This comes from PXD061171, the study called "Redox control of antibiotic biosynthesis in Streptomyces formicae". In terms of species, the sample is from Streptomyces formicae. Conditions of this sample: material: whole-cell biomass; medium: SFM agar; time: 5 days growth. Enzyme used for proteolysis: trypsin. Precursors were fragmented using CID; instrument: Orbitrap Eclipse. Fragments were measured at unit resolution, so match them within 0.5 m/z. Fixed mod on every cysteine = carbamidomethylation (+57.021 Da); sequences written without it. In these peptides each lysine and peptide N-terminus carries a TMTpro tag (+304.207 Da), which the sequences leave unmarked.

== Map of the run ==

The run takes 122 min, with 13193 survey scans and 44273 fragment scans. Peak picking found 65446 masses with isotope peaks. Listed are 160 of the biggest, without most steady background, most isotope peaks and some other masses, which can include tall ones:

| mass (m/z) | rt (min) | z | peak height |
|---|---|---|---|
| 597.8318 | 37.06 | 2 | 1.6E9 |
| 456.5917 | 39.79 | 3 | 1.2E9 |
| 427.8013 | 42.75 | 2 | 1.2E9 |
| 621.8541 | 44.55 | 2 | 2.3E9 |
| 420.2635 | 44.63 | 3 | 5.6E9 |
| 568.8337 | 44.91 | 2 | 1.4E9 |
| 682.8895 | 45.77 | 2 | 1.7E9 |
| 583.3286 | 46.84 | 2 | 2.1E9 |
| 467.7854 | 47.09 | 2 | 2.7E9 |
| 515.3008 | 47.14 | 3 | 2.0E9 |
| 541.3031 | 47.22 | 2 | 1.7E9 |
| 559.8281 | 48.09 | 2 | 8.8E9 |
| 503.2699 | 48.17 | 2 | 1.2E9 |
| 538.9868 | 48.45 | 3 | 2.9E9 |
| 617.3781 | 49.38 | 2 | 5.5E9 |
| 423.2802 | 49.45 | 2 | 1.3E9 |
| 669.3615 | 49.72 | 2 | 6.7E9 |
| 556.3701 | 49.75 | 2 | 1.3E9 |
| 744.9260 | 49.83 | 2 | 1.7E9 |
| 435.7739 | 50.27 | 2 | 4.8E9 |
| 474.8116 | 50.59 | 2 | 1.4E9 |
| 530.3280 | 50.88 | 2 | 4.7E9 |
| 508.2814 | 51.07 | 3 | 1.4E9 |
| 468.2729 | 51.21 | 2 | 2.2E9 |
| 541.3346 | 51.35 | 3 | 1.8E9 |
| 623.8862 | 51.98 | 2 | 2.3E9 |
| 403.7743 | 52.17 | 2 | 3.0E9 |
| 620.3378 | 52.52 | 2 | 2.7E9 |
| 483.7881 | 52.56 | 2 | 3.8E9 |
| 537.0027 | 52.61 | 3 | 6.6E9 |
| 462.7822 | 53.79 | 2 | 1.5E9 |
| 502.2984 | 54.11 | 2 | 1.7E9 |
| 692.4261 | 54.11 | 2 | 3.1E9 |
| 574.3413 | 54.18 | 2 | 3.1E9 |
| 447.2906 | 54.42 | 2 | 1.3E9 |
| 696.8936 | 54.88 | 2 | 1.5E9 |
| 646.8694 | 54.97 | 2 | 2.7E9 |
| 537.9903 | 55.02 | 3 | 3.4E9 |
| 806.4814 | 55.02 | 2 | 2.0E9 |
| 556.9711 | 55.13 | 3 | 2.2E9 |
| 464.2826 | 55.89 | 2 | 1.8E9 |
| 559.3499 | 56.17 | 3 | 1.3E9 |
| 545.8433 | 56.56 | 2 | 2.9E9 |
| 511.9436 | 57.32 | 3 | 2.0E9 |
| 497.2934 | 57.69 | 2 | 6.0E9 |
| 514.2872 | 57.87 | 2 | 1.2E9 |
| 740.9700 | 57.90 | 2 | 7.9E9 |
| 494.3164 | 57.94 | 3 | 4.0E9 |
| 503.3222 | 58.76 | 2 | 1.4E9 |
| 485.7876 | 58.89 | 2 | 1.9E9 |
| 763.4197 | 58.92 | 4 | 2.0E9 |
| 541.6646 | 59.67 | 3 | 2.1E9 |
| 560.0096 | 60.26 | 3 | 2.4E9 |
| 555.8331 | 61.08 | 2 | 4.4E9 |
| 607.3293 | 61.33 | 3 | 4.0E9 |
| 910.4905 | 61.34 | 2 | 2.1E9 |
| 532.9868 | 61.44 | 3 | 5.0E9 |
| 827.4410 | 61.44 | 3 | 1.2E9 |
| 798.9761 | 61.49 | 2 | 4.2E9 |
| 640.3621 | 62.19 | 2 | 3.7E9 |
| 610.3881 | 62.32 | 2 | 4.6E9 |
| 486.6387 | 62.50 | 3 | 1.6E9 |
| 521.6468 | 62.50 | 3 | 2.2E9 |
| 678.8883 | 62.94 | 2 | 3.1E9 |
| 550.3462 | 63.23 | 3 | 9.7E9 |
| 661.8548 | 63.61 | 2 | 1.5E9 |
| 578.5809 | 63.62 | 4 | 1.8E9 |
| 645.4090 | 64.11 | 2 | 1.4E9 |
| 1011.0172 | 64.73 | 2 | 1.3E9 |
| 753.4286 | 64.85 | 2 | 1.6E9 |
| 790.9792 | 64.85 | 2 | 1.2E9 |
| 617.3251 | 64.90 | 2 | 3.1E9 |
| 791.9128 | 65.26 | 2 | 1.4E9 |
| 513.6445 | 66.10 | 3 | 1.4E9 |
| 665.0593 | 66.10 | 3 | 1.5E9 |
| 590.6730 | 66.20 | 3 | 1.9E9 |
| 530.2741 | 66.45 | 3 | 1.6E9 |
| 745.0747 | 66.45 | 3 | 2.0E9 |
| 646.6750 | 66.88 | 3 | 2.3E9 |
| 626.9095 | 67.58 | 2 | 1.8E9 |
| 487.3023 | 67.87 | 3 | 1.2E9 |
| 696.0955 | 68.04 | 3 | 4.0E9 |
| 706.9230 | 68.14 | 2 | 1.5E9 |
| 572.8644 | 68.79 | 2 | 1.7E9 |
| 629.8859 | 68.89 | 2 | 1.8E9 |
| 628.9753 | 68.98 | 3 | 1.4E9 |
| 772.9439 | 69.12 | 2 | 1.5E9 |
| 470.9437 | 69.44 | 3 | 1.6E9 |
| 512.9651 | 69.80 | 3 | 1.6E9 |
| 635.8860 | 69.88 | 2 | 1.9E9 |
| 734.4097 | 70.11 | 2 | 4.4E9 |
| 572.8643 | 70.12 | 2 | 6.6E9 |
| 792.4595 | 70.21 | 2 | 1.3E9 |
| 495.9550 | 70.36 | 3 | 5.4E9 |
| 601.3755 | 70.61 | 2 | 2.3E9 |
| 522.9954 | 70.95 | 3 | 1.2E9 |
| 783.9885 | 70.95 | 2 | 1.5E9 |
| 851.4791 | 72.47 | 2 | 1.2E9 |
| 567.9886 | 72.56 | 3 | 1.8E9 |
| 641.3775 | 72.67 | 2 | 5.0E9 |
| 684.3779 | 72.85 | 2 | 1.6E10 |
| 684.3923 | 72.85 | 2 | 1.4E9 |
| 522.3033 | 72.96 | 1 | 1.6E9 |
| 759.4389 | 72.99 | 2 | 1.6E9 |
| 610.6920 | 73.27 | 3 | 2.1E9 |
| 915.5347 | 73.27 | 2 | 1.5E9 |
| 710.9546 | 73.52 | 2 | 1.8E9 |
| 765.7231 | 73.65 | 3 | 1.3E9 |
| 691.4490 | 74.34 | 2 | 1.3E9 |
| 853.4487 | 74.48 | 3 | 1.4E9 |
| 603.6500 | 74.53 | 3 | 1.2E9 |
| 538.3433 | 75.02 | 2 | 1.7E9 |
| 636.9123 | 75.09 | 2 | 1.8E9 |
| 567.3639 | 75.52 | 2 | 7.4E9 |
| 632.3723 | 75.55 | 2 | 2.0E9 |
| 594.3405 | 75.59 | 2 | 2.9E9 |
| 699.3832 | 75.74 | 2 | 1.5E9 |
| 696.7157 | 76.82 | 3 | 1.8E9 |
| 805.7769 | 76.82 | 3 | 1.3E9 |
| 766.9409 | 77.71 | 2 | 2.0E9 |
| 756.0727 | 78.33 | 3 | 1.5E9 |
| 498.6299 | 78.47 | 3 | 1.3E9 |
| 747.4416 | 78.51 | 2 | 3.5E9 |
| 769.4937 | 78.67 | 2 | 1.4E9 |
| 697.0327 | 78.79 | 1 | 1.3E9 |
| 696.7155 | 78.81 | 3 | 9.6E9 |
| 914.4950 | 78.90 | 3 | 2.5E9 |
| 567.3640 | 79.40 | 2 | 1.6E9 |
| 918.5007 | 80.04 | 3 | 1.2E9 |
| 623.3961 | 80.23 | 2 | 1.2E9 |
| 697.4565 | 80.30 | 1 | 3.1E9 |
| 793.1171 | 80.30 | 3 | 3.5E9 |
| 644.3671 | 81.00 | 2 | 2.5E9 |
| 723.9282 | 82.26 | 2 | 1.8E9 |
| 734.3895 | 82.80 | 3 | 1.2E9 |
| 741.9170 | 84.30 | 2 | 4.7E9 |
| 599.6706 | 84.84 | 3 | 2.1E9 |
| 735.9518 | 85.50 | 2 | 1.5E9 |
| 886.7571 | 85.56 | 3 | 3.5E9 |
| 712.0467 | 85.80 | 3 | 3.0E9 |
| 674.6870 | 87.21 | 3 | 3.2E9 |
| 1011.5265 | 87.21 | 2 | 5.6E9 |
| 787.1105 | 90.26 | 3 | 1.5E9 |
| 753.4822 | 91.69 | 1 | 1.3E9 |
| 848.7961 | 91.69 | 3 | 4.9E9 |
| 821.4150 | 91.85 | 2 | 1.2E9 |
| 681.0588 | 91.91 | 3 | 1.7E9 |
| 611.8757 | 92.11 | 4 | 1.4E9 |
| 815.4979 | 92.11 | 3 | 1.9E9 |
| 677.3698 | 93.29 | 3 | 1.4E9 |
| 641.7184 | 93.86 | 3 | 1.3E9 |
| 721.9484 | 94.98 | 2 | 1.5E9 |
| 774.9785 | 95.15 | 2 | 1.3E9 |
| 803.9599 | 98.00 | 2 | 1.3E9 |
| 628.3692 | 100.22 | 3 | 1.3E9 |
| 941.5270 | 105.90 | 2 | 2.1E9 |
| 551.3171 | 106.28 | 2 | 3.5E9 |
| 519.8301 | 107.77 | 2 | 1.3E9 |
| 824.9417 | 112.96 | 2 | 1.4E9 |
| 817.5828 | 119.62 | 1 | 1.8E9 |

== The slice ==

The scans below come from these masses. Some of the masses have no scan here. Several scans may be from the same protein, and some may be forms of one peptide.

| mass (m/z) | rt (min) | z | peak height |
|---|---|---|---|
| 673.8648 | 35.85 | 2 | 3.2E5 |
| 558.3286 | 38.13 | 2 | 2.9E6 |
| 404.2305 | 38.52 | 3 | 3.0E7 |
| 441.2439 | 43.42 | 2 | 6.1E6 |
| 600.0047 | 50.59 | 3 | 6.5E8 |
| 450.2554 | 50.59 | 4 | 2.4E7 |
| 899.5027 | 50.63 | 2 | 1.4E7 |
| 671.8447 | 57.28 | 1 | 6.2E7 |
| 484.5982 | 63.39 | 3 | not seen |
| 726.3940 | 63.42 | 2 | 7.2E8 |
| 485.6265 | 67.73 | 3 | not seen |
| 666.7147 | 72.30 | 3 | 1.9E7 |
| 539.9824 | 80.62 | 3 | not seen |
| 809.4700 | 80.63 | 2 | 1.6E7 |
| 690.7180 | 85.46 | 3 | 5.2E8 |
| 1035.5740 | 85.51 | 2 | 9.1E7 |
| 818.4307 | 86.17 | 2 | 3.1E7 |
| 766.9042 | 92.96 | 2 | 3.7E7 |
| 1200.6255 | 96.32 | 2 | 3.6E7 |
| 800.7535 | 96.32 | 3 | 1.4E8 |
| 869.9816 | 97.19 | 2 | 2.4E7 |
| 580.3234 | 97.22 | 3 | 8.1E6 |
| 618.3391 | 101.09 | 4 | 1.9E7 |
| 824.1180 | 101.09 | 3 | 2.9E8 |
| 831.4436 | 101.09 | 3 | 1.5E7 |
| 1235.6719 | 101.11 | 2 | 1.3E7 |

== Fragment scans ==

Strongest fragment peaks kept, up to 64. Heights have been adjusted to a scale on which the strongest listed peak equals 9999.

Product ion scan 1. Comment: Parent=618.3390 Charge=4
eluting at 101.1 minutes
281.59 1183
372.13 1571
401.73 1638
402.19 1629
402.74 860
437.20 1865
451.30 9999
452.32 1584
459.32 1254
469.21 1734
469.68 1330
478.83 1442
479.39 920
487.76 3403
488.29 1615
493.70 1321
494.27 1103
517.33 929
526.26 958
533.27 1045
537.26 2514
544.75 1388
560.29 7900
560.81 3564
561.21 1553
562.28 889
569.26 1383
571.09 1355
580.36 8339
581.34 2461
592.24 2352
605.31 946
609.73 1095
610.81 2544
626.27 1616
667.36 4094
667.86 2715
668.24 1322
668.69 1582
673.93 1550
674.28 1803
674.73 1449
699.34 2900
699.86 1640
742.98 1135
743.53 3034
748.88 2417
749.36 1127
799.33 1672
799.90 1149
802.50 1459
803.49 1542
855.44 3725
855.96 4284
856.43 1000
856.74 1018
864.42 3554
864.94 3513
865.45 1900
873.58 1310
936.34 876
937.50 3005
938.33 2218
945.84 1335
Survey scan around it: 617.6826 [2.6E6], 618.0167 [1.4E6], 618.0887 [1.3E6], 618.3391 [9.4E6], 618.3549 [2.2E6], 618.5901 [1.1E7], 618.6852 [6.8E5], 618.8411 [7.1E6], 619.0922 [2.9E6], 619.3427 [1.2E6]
Marked peaks: 451.30 [y1+ +K], 580.36 [y2+ +E], 743.53 [y3+ +Y], 667.36 [y8++], 748.88 [y9++ +Y], 799.33 [y10++ +T], 517.33 [b2+ +VL], 802.50 [b5+ +LDG], 873.58 [b6+ +A], 569.26 [b8++ +TY], 699.34 [b10++ +LF], 742.98 [b11++ +S], 864.42 [b13++ +NE], 560.29 [b8-H2O++], 452.32 [y1+ 13C], 581.34 [y2+ 13C]
Best candidate: VLLDGATYLFSNEYEK [high]

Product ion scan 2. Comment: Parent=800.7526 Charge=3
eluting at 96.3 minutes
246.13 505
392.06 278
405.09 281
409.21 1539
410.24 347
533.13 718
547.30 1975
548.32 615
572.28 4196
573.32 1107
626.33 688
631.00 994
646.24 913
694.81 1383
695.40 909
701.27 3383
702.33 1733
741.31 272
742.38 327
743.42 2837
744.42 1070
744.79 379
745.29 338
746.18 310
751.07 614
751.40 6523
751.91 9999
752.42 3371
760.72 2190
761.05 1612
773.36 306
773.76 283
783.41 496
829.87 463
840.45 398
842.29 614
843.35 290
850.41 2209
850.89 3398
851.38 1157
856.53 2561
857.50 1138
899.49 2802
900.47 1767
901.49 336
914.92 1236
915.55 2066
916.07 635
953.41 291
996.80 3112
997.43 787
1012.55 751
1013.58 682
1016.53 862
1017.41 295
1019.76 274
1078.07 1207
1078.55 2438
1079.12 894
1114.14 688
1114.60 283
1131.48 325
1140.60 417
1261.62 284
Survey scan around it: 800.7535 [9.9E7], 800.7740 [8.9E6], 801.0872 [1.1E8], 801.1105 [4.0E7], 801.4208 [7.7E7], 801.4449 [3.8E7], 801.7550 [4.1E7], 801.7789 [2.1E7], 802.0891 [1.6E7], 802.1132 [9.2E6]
Marked peaks: 246.13 [y2+ +AR], 409.21 [y3+ +Y], 572.28 [y4+ +Y], 701.27 [y5+ +E], 899.49 [y7+ +VV], 1012.55 [y8+ +L], 1140.60 [y9+ +Q], 829.87 [y13++], 547.30 [b2+ +EI], 743.42 [b4+ +PV], 856.53 [b5+ +I], 1016.53 [b6+ +C], 1131.48 [b7+ +D], 631.00 [b8++ +E], 694.81 [b9++ +Q], 751.40 [b10++ +L], 850.89 [b12++ +VV], 914.92 [b13++ +E], 996.80 [b14++ +Y], 1078.07 [b15++ +Y], 783.41 [y6-NH3+], 742.38 [b10-H2O++], 410.24 [y3+ 13C], 548.32 [b2+ 13C], 573.32 [y4+ 13C], 702.33 [y5+ 13C], 744.42 [b4+ 13C], 857.50 [b5+ 13C], 900.47 [y7+ 13C], 1017.41 [b6+ 13C]
Best candidate: EIPVICDEQLVVEYYAR [high]

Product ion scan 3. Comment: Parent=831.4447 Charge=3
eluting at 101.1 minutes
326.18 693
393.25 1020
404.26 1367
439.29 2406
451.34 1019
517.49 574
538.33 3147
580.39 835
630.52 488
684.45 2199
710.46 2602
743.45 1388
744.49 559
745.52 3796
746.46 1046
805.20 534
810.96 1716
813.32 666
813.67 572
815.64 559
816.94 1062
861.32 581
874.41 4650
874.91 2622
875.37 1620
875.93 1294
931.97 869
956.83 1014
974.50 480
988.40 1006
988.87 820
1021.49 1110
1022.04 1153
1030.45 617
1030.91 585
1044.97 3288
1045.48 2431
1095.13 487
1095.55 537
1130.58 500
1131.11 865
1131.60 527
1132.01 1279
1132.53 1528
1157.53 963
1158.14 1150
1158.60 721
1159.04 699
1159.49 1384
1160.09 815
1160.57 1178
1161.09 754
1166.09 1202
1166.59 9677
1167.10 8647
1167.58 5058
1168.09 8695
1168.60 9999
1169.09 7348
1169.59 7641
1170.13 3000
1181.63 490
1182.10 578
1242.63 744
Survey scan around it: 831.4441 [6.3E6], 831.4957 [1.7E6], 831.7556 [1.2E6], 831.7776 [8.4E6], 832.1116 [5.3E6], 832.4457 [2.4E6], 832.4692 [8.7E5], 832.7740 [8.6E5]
Marked peaks: none made
Best candidate: no confident match

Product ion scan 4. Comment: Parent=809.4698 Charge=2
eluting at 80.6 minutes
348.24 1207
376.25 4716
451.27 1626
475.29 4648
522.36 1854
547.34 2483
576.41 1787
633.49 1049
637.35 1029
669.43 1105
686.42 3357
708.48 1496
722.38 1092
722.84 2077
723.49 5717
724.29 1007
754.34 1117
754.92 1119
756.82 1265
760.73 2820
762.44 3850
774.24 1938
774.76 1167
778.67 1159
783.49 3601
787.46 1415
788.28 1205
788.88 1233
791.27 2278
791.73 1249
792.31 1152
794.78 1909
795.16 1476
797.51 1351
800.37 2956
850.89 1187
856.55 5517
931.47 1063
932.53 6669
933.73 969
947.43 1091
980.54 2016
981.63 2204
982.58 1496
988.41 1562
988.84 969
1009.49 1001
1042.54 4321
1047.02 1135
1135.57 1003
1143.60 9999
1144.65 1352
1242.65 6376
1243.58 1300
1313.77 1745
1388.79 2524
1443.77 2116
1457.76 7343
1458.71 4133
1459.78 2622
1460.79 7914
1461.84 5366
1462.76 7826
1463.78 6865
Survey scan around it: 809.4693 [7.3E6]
Marked peaks: 686.42 [y6+], 856.55 [y8+ +GL], 1042.54 [y10+ +GE], 1143.60 [y11+ +T], 1242.65 [y12+ +V], 376.25 [b1+ +A], 475.29 [b2+ +V], 576.41 [b3+ +T], 633.49 [b4+ +G], 762.44 [b5+ +E], 932.53 [b7+ +GL], 1443.77 [b12+], 348.24 [a1+], 800.37 [parent-H2O++], 933.73 [b7+ 13C], 1144.65 [y11+ 13C], 1243.58 [y12+ 13C]
Best candidate: AVTGEGLPLMAVR [high]

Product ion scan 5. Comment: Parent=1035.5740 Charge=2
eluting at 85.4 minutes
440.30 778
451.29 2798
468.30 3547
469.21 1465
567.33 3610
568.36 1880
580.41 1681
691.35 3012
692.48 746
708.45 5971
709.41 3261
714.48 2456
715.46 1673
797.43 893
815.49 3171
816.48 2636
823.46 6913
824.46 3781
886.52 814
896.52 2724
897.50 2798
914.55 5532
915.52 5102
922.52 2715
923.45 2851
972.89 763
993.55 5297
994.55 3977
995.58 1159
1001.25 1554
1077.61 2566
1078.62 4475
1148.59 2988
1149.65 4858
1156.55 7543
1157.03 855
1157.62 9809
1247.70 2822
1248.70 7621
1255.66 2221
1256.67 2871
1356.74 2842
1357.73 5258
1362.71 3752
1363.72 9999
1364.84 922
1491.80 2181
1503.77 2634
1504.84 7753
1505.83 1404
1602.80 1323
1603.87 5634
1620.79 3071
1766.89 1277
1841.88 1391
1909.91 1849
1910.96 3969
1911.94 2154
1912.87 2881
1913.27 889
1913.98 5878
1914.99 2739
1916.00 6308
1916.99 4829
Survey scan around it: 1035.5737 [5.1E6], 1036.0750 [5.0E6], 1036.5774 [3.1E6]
Marked peaks: 451.29 [y1+ +K], 580.41 [y2+ +E], 708.45 [y3+ +Q], 823.46 [y4+ +D], 922.52 [y5+ +V], 993.55 [y6+ +A], 1156.55 [y7+ +Y], 1255.66 [y8+ +V], 1356.74 [y9+ +T], 1503.77 [y10+ +F], 468.30 [b1+ +Y], 567.33 [b2+ +V], 714.48 [b3+ +F], 815.49 [b4+ +T], 914.55 [b5+ +V], 1077.61 [b6+ +Y], 1148.59 [b7+ +A], 1247.70 [b8+ +V], 1362.71 [b9+ +D], 797.43 [b4-H2O+], 896.52 [b5-H2O+], 897.50 [b5-NH3+], 440.30 [a1+], 886.52 [a5+], 1602.80 [y11+ or b11-NH3+], 469.21 [b1+ 13C], 709.41 [y3+ 13C], 824.46 [y4+ 13C], 994.55 [y6+ 13C]
Best candidate: YVFTVYAVDQEK [high]

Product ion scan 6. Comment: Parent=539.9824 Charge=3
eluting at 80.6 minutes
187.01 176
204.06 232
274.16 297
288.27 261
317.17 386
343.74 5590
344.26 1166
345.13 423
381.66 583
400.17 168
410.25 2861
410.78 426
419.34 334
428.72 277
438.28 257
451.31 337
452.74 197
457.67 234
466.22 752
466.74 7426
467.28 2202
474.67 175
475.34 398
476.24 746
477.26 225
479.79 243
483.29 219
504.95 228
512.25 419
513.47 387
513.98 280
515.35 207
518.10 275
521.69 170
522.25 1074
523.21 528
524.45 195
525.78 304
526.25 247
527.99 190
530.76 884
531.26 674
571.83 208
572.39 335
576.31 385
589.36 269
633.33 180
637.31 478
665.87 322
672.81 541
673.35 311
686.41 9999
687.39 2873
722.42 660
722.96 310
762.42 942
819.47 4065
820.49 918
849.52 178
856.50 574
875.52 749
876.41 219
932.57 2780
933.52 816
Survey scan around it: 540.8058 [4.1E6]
The same neutral mass as scan 4, at another charge and at about the same time. Shared peaks include scan 4's b2+, b3+, b5+, b7+, y6+ and y8+.
Marked peaks: 274.16 [y2+ +VR], 476.24 [y4+ +MA], 589.36 [y5+ +L], 686.41 [y6+ +P], 343.74 [y6++], 856.50 [y8+ +GL], 428.72 [y8++], 522.25 [y10++ +GE], 475.34 [b2+ +AV], 576.31 [b3+ +T], 762.42 [b5+ +GE], 819.47 [b6+ +G], 410.25 [b6++], 932.57 [b7+ +L], 466.74 [b7++], 515.35 [b8++ +P], 637.31 [b10++ +LM], 722.42 [b12++ +AV], 477.26 [y4+ 13C], 687.39 [y6+ 13C], 820.49 [b6+ 13C], 933.52 [b7+ 13C]
Best candidate: AVTGEGLPLMAVR [high]

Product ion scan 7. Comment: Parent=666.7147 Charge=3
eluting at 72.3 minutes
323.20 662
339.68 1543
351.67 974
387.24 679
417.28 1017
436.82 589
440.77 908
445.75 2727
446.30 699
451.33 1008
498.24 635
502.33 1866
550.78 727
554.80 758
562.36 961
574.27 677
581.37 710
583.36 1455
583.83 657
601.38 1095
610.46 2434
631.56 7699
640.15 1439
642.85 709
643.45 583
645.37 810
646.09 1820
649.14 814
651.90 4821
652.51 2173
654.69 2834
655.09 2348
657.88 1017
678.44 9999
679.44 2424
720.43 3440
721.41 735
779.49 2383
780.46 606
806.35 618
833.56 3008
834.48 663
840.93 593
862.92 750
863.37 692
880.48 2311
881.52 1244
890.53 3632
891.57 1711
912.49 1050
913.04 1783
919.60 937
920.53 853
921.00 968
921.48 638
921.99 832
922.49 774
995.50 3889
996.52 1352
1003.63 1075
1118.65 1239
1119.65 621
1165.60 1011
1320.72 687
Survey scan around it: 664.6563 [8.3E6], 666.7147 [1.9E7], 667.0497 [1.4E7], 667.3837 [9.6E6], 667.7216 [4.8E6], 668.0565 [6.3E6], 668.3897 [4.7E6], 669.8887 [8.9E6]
Marked peaks: 387.24 [y3+ +LVR], 581.37 [y5+ +GH], 678.44 [y6+ +P], 339.68 [y6++], 779.49 [y7+ +T], 880.48 [y8+ +T], 440.77 [y8++], 995.50 [y9+ +D], 498.24 [y9++], 554.80 [y10++ +L], 1165.60 [y11+ +G], 583.36 [y11++], 640.15 [y12++ +L], 562.36 [b3+ +GSL], 720.43 [b5+ +TG], 833.56 [b6+ +L], 417.28 [b6++], 890.53 [b7+ +G], 1003.63 [b8+ +L], 502.33 [b8++], 1118.65 [b9+ +D], 610.46 [b10++ +T], 1320.72 [b11+ +T], 806.35 [b14++ +PGH], 862.92 [b15++ +L], 912.49 [b16++ +V], 645.37 [b4-H2O+], 550.78 [b9-H2O++], 601.38 [b10-H2O++], 651.90 [b11-H2O++], 679.44 [y6+ 13C], 721.41 [b5+ 13C], 780.46 [y7+ 13C], 834.48 [b6+ 13C], 881.52 [y8+ 13C], 891.57 [b7+ 13C], 996.52 [y9+ 13C], 1119.65 [b9+ 13C]
Best candidate: GSLTGLGLDTTPGHLVR [high]

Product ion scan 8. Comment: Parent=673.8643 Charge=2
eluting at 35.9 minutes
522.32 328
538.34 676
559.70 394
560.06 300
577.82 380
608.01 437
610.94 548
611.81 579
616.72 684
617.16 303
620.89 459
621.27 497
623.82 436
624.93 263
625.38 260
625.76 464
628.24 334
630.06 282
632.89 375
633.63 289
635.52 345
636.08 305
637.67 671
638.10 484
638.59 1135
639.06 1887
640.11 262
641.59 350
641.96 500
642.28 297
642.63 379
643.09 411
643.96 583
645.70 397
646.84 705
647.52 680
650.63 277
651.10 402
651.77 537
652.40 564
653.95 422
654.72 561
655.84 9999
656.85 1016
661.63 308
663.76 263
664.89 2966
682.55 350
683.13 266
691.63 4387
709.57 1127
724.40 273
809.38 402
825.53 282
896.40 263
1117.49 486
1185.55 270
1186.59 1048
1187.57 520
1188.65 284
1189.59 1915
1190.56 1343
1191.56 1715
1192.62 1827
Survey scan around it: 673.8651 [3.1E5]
Marked peaks: 538.34 [y2+ +SK], 724.40 [y4+ +GE], 825.53 [y5+ +T], 522.32 [b2+ +GC], 809.38 [b5+ +TGE], 896.40 [b6+ +S], 664.89 [parent-H2O++]
Best candidate: GCTGESK [low]

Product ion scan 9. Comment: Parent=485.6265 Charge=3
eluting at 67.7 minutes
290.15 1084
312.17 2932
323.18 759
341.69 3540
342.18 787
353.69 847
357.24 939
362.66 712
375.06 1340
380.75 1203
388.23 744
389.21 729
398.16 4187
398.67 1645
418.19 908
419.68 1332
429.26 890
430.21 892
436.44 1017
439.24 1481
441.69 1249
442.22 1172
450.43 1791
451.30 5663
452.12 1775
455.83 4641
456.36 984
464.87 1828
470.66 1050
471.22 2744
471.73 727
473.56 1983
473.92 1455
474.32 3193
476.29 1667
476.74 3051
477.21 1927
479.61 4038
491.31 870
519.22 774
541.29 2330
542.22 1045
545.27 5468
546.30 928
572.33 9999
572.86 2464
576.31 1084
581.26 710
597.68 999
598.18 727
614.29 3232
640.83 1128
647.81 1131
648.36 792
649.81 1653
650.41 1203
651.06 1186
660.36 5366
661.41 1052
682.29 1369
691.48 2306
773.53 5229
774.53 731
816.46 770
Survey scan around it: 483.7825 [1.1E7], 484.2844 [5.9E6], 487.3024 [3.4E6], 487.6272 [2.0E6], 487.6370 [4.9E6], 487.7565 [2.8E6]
Marked peaks: 375.06 [y3+ +AER], 474.32 [y4+ +V], 545.27 [y5+ +A], 682.29 [y6+ +H], 341.69 [y6++], 398.16 [y7++ +L], 519.22 [y9++ +IE], 418.19 [b1+ +L], 660.36 [b3+ +IE], 773.53 [b4+ +L], 455.83 [b5++ +H], 491.31 [b6++ +A], 576.31 [b8++ +VA], 640.83 [b9++ +E], 479.61 [parent-H2O+++], 546.30 [y5+ 13C], 661.41 [b3+ 13C], 774.53 [b4+ 13C]
Best candidate: LIELHAVAER [high]

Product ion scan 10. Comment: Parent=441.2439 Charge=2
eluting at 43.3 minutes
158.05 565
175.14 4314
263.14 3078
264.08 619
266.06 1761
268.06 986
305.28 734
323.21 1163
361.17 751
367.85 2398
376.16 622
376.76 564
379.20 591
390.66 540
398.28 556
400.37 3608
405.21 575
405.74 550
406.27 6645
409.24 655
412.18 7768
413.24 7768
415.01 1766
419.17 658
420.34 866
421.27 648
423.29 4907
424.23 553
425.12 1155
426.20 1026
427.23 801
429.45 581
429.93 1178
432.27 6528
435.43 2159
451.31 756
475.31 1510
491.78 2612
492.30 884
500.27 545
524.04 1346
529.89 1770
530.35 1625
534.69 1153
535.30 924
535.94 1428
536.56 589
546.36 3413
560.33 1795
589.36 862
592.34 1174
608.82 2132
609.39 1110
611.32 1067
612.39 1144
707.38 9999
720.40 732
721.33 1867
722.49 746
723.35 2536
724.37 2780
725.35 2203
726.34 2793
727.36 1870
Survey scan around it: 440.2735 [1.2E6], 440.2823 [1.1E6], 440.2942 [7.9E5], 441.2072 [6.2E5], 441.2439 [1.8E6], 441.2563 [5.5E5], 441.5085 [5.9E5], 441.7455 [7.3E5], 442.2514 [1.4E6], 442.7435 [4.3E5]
Marked peaks: none made
Best candidate: not identified

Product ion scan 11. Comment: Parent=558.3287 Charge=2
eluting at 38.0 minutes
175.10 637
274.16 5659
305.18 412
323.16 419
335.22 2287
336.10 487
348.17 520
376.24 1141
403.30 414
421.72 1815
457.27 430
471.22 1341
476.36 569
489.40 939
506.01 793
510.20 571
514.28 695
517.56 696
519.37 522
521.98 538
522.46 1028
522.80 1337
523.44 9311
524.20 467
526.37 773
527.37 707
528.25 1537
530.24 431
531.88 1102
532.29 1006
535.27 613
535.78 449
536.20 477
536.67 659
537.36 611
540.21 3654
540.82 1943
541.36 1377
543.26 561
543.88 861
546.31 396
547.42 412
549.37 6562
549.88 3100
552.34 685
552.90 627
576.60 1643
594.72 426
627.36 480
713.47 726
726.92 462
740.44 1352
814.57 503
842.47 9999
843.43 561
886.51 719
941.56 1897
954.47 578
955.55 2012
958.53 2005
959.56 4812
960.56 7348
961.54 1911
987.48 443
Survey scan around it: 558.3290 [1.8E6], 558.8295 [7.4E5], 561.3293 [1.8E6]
Marked peaks: 175.10 [y1+ +R], 274.16 [y2+ +V], 403.30 [y3+ +E], 540.21 [y4+ +H], 627.36 [y5+ +S], 740.44 [y6+ +L], 376.24 [b1+ +A], 489.40 [b2+ +L], 713.47 [b4+ +SH], 842.47 [b5+ +E], 421.72 [b5++], 941.56 [b6+ +V], 471.22 [b6++ or b2-H2O+], 549.37 [parent-H2O++], 843.43 [b5+ 13C]
Best candidate: ALSHEVR [high]

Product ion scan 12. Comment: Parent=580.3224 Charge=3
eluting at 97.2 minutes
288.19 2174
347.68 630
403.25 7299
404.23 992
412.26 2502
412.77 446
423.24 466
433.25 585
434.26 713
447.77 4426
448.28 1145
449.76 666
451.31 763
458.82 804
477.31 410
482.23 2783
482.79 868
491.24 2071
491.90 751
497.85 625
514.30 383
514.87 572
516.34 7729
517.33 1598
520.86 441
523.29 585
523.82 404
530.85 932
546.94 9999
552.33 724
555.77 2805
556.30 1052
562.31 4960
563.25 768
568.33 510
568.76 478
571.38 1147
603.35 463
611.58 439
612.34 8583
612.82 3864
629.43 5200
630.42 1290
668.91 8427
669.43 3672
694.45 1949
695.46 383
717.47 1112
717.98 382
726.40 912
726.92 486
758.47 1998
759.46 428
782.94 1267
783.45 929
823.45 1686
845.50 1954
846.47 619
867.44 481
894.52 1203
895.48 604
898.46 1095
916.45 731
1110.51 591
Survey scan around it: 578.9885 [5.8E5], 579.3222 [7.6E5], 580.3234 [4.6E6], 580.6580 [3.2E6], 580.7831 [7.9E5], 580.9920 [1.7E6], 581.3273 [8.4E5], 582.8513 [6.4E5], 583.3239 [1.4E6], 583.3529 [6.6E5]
Marked peaks: 288.19 [y2+ +LR], 403.25 [y3+ +D], 516.34 [y4+ +L], 629.43 [y5+ +L], 758.47 [y6+ +E], 845.50 [y7+ +S], 423.24 [y7++], 916.45 [y8+ +A], 458.82 [y8++], 523.29 [y9++ +E], 434.26 [b1+ +E], 694.45 [b3+ +FI], 823.45 [b4+ +E], 412.26 [b4++], 894.52 [b5+ +A], 447.77 [b5++], 491.24 [b6++ +S], 1110.51 [b7+ +E], 555.77 [b7++], 612.34 [b8++ +L], 668.91 [b9++ +L], 726.40 [b10++ +D], 782.94 [b11++ +L], 449.76 [y8-H2O++], 514.30 [y9-H2O++], 482.23 [b6-H2O++], 546.94 [b7-H2O++], 603.35 [b8-H2O++], 717.47 [b10-H2O++], 404.23 [y3+ 13C], 517.33 [y4+ 13C], 630.42 [y5+ 13C], 695.46 [b3+ 13C], 759.46 [y6+ 13C], 846.47 [y7+ 13C], 895.48 [b5+ 13C]
Best candidate: EFIEASELLDLR [high]

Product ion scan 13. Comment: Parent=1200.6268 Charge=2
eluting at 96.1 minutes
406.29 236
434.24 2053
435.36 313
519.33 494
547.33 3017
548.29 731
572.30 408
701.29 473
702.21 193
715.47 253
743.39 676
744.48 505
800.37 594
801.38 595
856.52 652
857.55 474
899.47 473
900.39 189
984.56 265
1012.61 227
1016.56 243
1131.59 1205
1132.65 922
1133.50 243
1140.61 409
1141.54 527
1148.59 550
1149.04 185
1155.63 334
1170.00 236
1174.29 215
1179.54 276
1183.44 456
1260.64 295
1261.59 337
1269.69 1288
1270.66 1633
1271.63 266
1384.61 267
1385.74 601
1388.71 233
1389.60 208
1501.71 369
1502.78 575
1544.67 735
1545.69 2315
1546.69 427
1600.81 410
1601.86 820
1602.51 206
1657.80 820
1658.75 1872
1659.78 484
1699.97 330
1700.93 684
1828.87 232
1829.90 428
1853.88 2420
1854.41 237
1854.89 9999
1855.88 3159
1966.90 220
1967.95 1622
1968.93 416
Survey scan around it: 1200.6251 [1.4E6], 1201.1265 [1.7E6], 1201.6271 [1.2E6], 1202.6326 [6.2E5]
The same neutral mass as scan 2, at another charge and at about the same time. Shared peaks include scan 2's b5+, b6+, b7+, y4+, y5+, y7+, y8+ and y9+.
Marked peaks: 572.30 [y4+], 701.29 [y5+ +E], 800.37 [y6+ +V], 899.47 [y7+ +V], 1012.61 [y8+ +L], 1140.61 [y9+ +Q], 1269.69 [y10+ +E], 1384.61 [y11+ +D], 1544.67 [y12+ +C], 1657.80 [y13+ +I], 1853.88 [y15+ +PV], 1966.90 [y16+ +I], 434.24 [b1+ +E], 547.33 [b2+ +I], 743.39 [b4+ +PV], 856.52 [b5+ +I], 1016.56 [b6+ +C], 1131.59 [b7+ +D], 1260.64 [b8+ +E], 1388.71 [b9+ +Q], 1501.71 [b10+ +L], 1600.81 [b11+ +V], 1699.97 [b12+ +V], 1828.87 [b13+ +E], 406.29 [a1+], 519.33 [a2+], 715.47 [a4+], 435.36 [b1+ 13C], 548.29 [b2+ 13C], 702.21 [y5+ 13C], 900.39 [y7+ 13C], 1132.65 [b7+ 13C], 1389.60 [b9+ 13C]
Best candidate: EIPVICDEQLVVEYYAR [high]

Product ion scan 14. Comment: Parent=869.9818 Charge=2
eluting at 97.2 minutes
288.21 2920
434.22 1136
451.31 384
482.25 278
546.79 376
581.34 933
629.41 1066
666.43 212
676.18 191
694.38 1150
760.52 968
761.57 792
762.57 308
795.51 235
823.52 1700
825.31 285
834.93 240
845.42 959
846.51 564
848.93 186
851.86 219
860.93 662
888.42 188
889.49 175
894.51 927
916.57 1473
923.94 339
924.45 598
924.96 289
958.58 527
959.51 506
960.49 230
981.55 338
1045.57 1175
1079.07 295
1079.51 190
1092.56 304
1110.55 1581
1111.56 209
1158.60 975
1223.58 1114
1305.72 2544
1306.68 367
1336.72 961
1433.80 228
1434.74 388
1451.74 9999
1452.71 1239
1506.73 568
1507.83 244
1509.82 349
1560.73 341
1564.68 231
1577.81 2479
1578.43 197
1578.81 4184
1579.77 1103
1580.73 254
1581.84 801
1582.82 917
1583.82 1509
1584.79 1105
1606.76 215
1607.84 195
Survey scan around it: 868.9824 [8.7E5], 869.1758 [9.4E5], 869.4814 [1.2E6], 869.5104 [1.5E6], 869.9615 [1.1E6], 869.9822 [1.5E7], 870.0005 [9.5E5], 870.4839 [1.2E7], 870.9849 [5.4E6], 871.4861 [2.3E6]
The same neutral mass as scan 12, in a different charge state and at about the same time. Shared peaks include that scan's b3+, b4+, b5+, b7+, y2+, y5+, y7+ and y8+.
Marked peaks: 288.21 [y2+ +LR], 629.41 [y5+ +LLD], 845.42 [y7+ +SE], 916.57 [y8+ +A], 1045.57 [y9+ +E], 1158.60 [y10+ +I], 1305.72 [y11+ +F], 434.22 [b1+ +E], 581.34 [b2+ +F], 694.38 [b3+ +I], 823.52 [b4+ +E], 894.51 [b5+ +A], 981.55 [b6+ +S], 1110.55 [b7+ +E], 1223.58 [b8+ +L], 1336.72 [b9+ +L], 1451.74 [b10+ +D], 1092.56 [b7-H2O+], 1433.80 [b10-H2O+], 1434.74 [b10-NH3+], 666.43 [a3+], 795.51 [a4+], 860.93 [parent-H2O++], 846.51 [y7+ 13C], 1111.56 [b7+ 13C], 1306.68 [y11+ 13C], 1452.71 [b10+ 13C]
Best candidate: EFIEASELLDLR [high]

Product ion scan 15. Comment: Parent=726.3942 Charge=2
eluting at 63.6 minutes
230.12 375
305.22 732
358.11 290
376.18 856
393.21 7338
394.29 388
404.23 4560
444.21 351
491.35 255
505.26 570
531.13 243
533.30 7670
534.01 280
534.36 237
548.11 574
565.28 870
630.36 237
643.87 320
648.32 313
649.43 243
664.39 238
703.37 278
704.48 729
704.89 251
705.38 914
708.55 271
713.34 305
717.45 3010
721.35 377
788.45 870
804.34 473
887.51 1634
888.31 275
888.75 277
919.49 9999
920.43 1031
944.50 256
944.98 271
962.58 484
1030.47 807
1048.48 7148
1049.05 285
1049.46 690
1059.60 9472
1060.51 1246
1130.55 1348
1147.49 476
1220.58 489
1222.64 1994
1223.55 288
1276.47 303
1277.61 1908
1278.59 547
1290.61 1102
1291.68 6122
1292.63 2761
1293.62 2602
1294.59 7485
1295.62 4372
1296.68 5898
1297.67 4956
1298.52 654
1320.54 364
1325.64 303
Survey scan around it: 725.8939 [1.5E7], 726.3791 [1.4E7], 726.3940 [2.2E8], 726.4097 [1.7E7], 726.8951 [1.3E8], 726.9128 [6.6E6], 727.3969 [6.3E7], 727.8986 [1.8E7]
Marked peaks: 393.21 [y3+ +AFR], 565.28 [y5+ +GD], 664.39 [y6+ +V], 721.35 [y7+ +G], 919.49 [y9+ +PT], 1048.48 [y10+ +E], 404.23 [b1+ +V], 533.30 [b2+ +E], 630.36 [b3+ +P], 788.45 [b5+ +TG], 887.51 [b6+ +V], 944.50 [b7+ +G], 1059.60 [b8+ +D], 1130.55 [b9+ +A], 1277.61 [b10+ +F], 305.22 [y2-NH3+], 804.34 [y8-H2O+], 1030.47 [y10-H2O+], 713.34 [b4-H2O+], 505.26 [a2+], 376.18 [a1+ or y3-NH3+], 717.45 [parent-H2O++], 394.29 [y3+ 13C], 920.43 [y9+ 13C], 1060.51 [b8+ 13C], 1278.59 [b10+ 13C]
Best candidate: VEPTGVGDAFR [high]

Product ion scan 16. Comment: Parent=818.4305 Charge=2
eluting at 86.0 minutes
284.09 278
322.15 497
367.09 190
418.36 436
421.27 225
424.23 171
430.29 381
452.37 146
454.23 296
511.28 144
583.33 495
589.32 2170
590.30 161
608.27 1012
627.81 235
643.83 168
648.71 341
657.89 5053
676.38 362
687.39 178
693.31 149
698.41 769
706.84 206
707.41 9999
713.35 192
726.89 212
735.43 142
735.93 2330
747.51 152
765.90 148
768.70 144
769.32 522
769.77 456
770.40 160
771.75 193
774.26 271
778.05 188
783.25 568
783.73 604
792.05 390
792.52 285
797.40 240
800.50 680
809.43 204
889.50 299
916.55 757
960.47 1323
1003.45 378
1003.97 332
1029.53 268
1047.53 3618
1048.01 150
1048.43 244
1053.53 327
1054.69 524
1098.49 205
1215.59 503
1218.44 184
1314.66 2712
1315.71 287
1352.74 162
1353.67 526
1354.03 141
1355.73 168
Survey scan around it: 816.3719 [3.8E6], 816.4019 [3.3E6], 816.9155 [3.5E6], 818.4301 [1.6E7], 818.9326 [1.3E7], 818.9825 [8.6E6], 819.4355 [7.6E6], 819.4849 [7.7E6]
Marked peaks: 322.15 [y3+ +VGF], 421.27 [y4+ +V], 589.32 [y6+ +PA], 676.38 [y7+ +S], 418.36 [b1+ +L], 687.39 [b4+ +GPD], 889.50 [b6+ +SD], 960.47 [b7+ +A], 1047.53 [b8+ +S], 1215.59 [b10+ +PA], 1314.66 [b11+ +V], 1029.53 [b8-H2O+], 809.43 [parent-H2O++], 590.30 [y6+ 13C], 1315.71 [b11+ 13C]
Best candidate: LGPDSDASPAVVGF [high]

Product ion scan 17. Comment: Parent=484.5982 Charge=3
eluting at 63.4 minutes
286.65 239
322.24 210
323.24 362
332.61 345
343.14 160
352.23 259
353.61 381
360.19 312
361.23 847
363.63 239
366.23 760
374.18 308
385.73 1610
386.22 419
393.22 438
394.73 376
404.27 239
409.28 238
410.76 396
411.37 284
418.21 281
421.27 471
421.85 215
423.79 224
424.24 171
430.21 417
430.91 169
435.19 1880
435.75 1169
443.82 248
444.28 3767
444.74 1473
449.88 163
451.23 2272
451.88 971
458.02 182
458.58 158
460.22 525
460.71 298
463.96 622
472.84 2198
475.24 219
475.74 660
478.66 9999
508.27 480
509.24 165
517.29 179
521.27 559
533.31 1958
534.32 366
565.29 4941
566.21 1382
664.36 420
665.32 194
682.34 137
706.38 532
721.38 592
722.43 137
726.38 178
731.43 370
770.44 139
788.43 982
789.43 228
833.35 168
The same neutral mass as scan 15, in a different charge state and at about the same time. Shared peaks include scan 15's b1+, b2+, b5+, y3+, y5+, y6+ and y7+.
Marked peaks: 322.24 [y2+ +FR], 393.22 [y3+ +A], 508.27 [y4+ +D], 565.29 [y5+ +G], 664.36 [y6+ +V], 721.38 [y7+ +G], 361.23 [y7++], 460.22 [y9++ +PT], 404.27 [b1+ +V], 533.31 [b2+ +E], 731.43 [b4+ +PT], 788.43 [b5+ +G], 394.73 [b5++], 444.28 [b6++ +V], 472.84 [b7++ +G], 451.23 [y9-H2O++], 385.73 [b5-H2O++], 435.19 [b6-H2O++], 478.66 [parent-H2O+++], 509.24 [y4+ 13C], 534.32 [b2+ 13C], 566.21 [y5+ 13C], 665.32 [y6+ 13C], 722.43 [y7+ 13C], 789.43 [b5+ 13C]
Best candidate: VEPTGVGDAFR [high]

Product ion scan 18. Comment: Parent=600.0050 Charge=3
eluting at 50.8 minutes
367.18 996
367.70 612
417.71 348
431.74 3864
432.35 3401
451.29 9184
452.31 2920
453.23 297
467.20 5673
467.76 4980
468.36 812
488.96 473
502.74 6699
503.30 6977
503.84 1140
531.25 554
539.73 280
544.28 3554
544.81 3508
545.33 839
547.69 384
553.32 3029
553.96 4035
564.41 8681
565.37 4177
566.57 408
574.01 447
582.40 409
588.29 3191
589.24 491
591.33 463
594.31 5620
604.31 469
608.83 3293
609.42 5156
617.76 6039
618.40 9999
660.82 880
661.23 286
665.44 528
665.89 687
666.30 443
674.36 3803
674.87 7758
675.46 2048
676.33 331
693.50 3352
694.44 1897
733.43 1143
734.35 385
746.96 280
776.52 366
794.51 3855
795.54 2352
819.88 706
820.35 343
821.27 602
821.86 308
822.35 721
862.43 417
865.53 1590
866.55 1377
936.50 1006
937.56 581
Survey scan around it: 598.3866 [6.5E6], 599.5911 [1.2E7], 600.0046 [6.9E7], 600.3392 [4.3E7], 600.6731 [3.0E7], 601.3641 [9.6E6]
Marked peaks: 451.29 [y1+ +K], 564.41 [y2+ +I], 693.50 [y3+ +E], 794.51 [y4+ +T], 865.53 [y5+ +A], 936.50 [y6+ +A], 733.43 [b4+], 367.18 [b4++], 862.43 [b5+ +E], 431.74 [b5++], 467.20 [b6++ +A], 502.74 [b7++ +A], 553.32 [b8++ +T], 617.76 [b9++ +E], 674.36 [b10++ +I], 776.52 [y4-H2O+], 594.31 [parent-H2O+++], 452.31 [y1+ 13C], 565.37 [y2+ 13C], 694.44 [y3+ 13C], 734.35 [b4+ 13C], 795.54 [y4+ 13C], 937.56 [y6+ 13C]
Best candidate: AYGHEAATEIK [high]

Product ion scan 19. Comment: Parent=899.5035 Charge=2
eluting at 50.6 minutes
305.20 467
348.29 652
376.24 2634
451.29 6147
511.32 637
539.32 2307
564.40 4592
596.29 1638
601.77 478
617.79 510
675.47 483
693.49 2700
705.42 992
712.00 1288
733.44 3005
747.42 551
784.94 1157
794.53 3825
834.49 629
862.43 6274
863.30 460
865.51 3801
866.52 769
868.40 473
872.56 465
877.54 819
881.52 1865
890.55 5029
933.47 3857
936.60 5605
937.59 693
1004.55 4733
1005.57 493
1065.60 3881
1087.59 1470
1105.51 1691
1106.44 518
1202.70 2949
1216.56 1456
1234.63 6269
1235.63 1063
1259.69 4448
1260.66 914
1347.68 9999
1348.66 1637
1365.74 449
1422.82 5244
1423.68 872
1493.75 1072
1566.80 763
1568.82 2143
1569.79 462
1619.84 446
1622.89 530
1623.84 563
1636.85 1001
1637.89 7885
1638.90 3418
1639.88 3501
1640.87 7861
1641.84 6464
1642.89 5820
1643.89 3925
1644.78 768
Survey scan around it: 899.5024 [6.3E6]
Same neutral mass as scan 18, at another charge and at about the same time. The peaks in common include scan 18's b5+, b9++, y1+, y2+, y3+, y4+, y5+ and y6+.
Marked peaks: 451.29 [y1+ +K], 564.40 [y2+ +I], 693.49 [y3+ +E], 794.53 [y4+ +T], 865.51 [y5+ +A], 936.60 [y6+ +A], 1065.60 [y7+ +E], 1202.70 [y8+ +H], 601.77 [y8++], 1259.69 [y9+ +G], 1422.82 [y10+ +Y], 712.00 [y10++], 376.24 [b1+ +A], 539.32 [b2+ +Y], 596.29 [b3+ +G], 733.44 [b4+ +H], 862.43 [b5+ +E], 933.47 [b6+ +A], 1004.55 [b7+ +A], 1105.51 [b8+ +T], 1234.63 [b9+ +E], 617.79 [b9++], 1347.68 [b10+ +I], 675.47 [y3-H2O+], 1087.59 [b8-H2O+], 1216.56 [b9-H2O+], 348.29 [a1+], 511.32 [a2+], 705.42 [a4+], 834.49 [a5+], 890.55 [parent-H2O++], 863.30 [b5+ 13C], 866.52 [y5+ 13C], 937.59 [y6+ 13C], 1005.57 [b7+ 13C], 1106.44 [b8+ 13C], 1235.63 [b9+ 13C], 1260.66 [y9+ 13C], 1348.66 [b10+ 13C], 1423.68 [y10+ 13C]
Best candidate: AYGHEAATEIK [high]

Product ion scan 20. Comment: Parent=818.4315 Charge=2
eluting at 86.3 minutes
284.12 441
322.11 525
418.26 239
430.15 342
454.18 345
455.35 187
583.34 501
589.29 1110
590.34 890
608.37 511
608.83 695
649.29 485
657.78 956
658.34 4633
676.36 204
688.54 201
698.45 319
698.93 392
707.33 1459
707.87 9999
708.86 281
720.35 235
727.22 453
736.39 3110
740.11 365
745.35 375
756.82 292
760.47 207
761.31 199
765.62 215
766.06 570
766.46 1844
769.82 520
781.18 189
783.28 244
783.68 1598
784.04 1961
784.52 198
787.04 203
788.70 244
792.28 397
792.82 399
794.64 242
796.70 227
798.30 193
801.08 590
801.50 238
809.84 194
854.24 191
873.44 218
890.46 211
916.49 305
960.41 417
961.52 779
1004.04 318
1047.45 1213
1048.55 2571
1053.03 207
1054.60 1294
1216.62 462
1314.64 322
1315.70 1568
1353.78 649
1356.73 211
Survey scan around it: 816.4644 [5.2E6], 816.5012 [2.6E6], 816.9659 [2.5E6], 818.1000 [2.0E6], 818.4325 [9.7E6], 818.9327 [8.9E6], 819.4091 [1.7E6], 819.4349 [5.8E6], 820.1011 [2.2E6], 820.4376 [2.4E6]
The same precursor as scan 16 and at about the same time. Recurring here: scan 16's b1+, b7+, b8+, b11+, y3+, y6+ and y7+.
Marked peaks: 322.11 [y3+ +VGF], 589.29 [y6+ +PAV], 676.36 [y7+ +S], 418.26 [b1+ +L], 960.41 [b7+], 1047.45 [b8+ +S], 1314.64 [b11+ +PAV], 658.34 [y7-H2O+]
Best candidate: LGPDSDASPAVVGF [medium]

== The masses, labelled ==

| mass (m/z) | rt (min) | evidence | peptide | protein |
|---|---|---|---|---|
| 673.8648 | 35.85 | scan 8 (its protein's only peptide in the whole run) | GCTGESK (uncertain) | Orf21, putative lipoprotein (A0A291QM97), if the peptide is right (rests on one peptide) |
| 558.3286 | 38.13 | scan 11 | ALSHEVR | Ribose ABC transport system, ATP-binding protein RbsA (A0A291QKE3) |
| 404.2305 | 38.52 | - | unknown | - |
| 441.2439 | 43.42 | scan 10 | unknown | - |
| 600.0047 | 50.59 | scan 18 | AYGHEAATEIK | Putative Adenosine kinase (A0A291Q602) |
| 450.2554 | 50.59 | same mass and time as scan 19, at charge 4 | AYGHEAATEIK | Putative Adenosine kinase (A0A291Q602) |
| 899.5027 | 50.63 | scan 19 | AYGHEAATEIK | Putative Adenosine kinase (A0A291Q602) |
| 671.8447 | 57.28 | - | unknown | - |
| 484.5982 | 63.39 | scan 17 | VEPTGVGDAFR | Putative Adenosine kinase (A0A291Q602) |
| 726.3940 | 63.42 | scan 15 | VEPTGVGDAFR | Putative Adenosine kinase (A0A291Q602) |
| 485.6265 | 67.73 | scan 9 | LIELHAVAER | Putative Adenosine kinase (A0A291Q602) |
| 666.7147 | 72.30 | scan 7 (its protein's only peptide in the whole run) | GSLTGLGLDTTPGHLVR | Glycerol kinase (A0A291QKV0) (rests on one peptide) |
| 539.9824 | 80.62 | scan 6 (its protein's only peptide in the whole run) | AVTGEGLPLMAVR | DUF124 domain-containing protein (A0A291Q7X9) (rests on one peptide) |
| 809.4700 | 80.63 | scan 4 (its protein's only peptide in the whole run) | AVTGEGLPLMAVR | DUF124 domain-containing protein (A0A291Q7X9) (rests on one peptide) |
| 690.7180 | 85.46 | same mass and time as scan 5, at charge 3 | YVFTVYAVDQEK | Phospholipid-binding protein (A0A291Q5F3) |
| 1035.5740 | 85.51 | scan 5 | YVFTVYAVDQEK | Phospholipid-binding protein (A0A291Q5F3) |
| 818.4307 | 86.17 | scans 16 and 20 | LGPDSDASPAVVGF | Phospholipid-binding protein (A0A291Q5F3) |
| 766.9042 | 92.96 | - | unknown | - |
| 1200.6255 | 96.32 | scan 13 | EIPVICDEQLVVEYYAR | rpsD |
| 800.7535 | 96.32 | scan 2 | EIPVICDEQLVVEYYAR | rpsD |
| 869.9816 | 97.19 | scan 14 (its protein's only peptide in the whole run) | EFIEASELLDLR | Phenylalanine-4-hydroxylase (A0A291Q0Q3) (rests on one peptide) |
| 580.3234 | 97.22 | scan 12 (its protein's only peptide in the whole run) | EFIEASELLDLR | Phenylalanine-4-hydroxylase (A0A291Q0Q3) (rests on one peptide) |
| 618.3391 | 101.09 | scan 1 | VLLDGATYLFSNEYEK | Putative Adenosine kinase (A0A291Q602) |
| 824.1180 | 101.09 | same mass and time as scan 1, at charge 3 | VLLDGATYLFSNEYEK | Putative Adenosine kinase (A0A291Q602) |
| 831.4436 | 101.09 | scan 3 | unknown | - |
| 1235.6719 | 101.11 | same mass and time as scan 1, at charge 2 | VLLDGATYLFSNEYEK | Putative Adenosine kinase (A0A291Q602) |

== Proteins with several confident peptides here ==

- Scans 1, 9, 15, 17, 18 and 19: 4 peptides of Putative Adenosine kinase (KY5_2143c, A0A291Q602). These scans cover residues 126-135, 184-199, 250-260 and 310-320 of its 324 residues.
- Scans 5 and 16: 2 peptides of Phospholipid-binding protein (KY5_1697, A0A291Q5F3). These scans cover residues 132-157 of its 179 residues. Scan 20 may belong here too.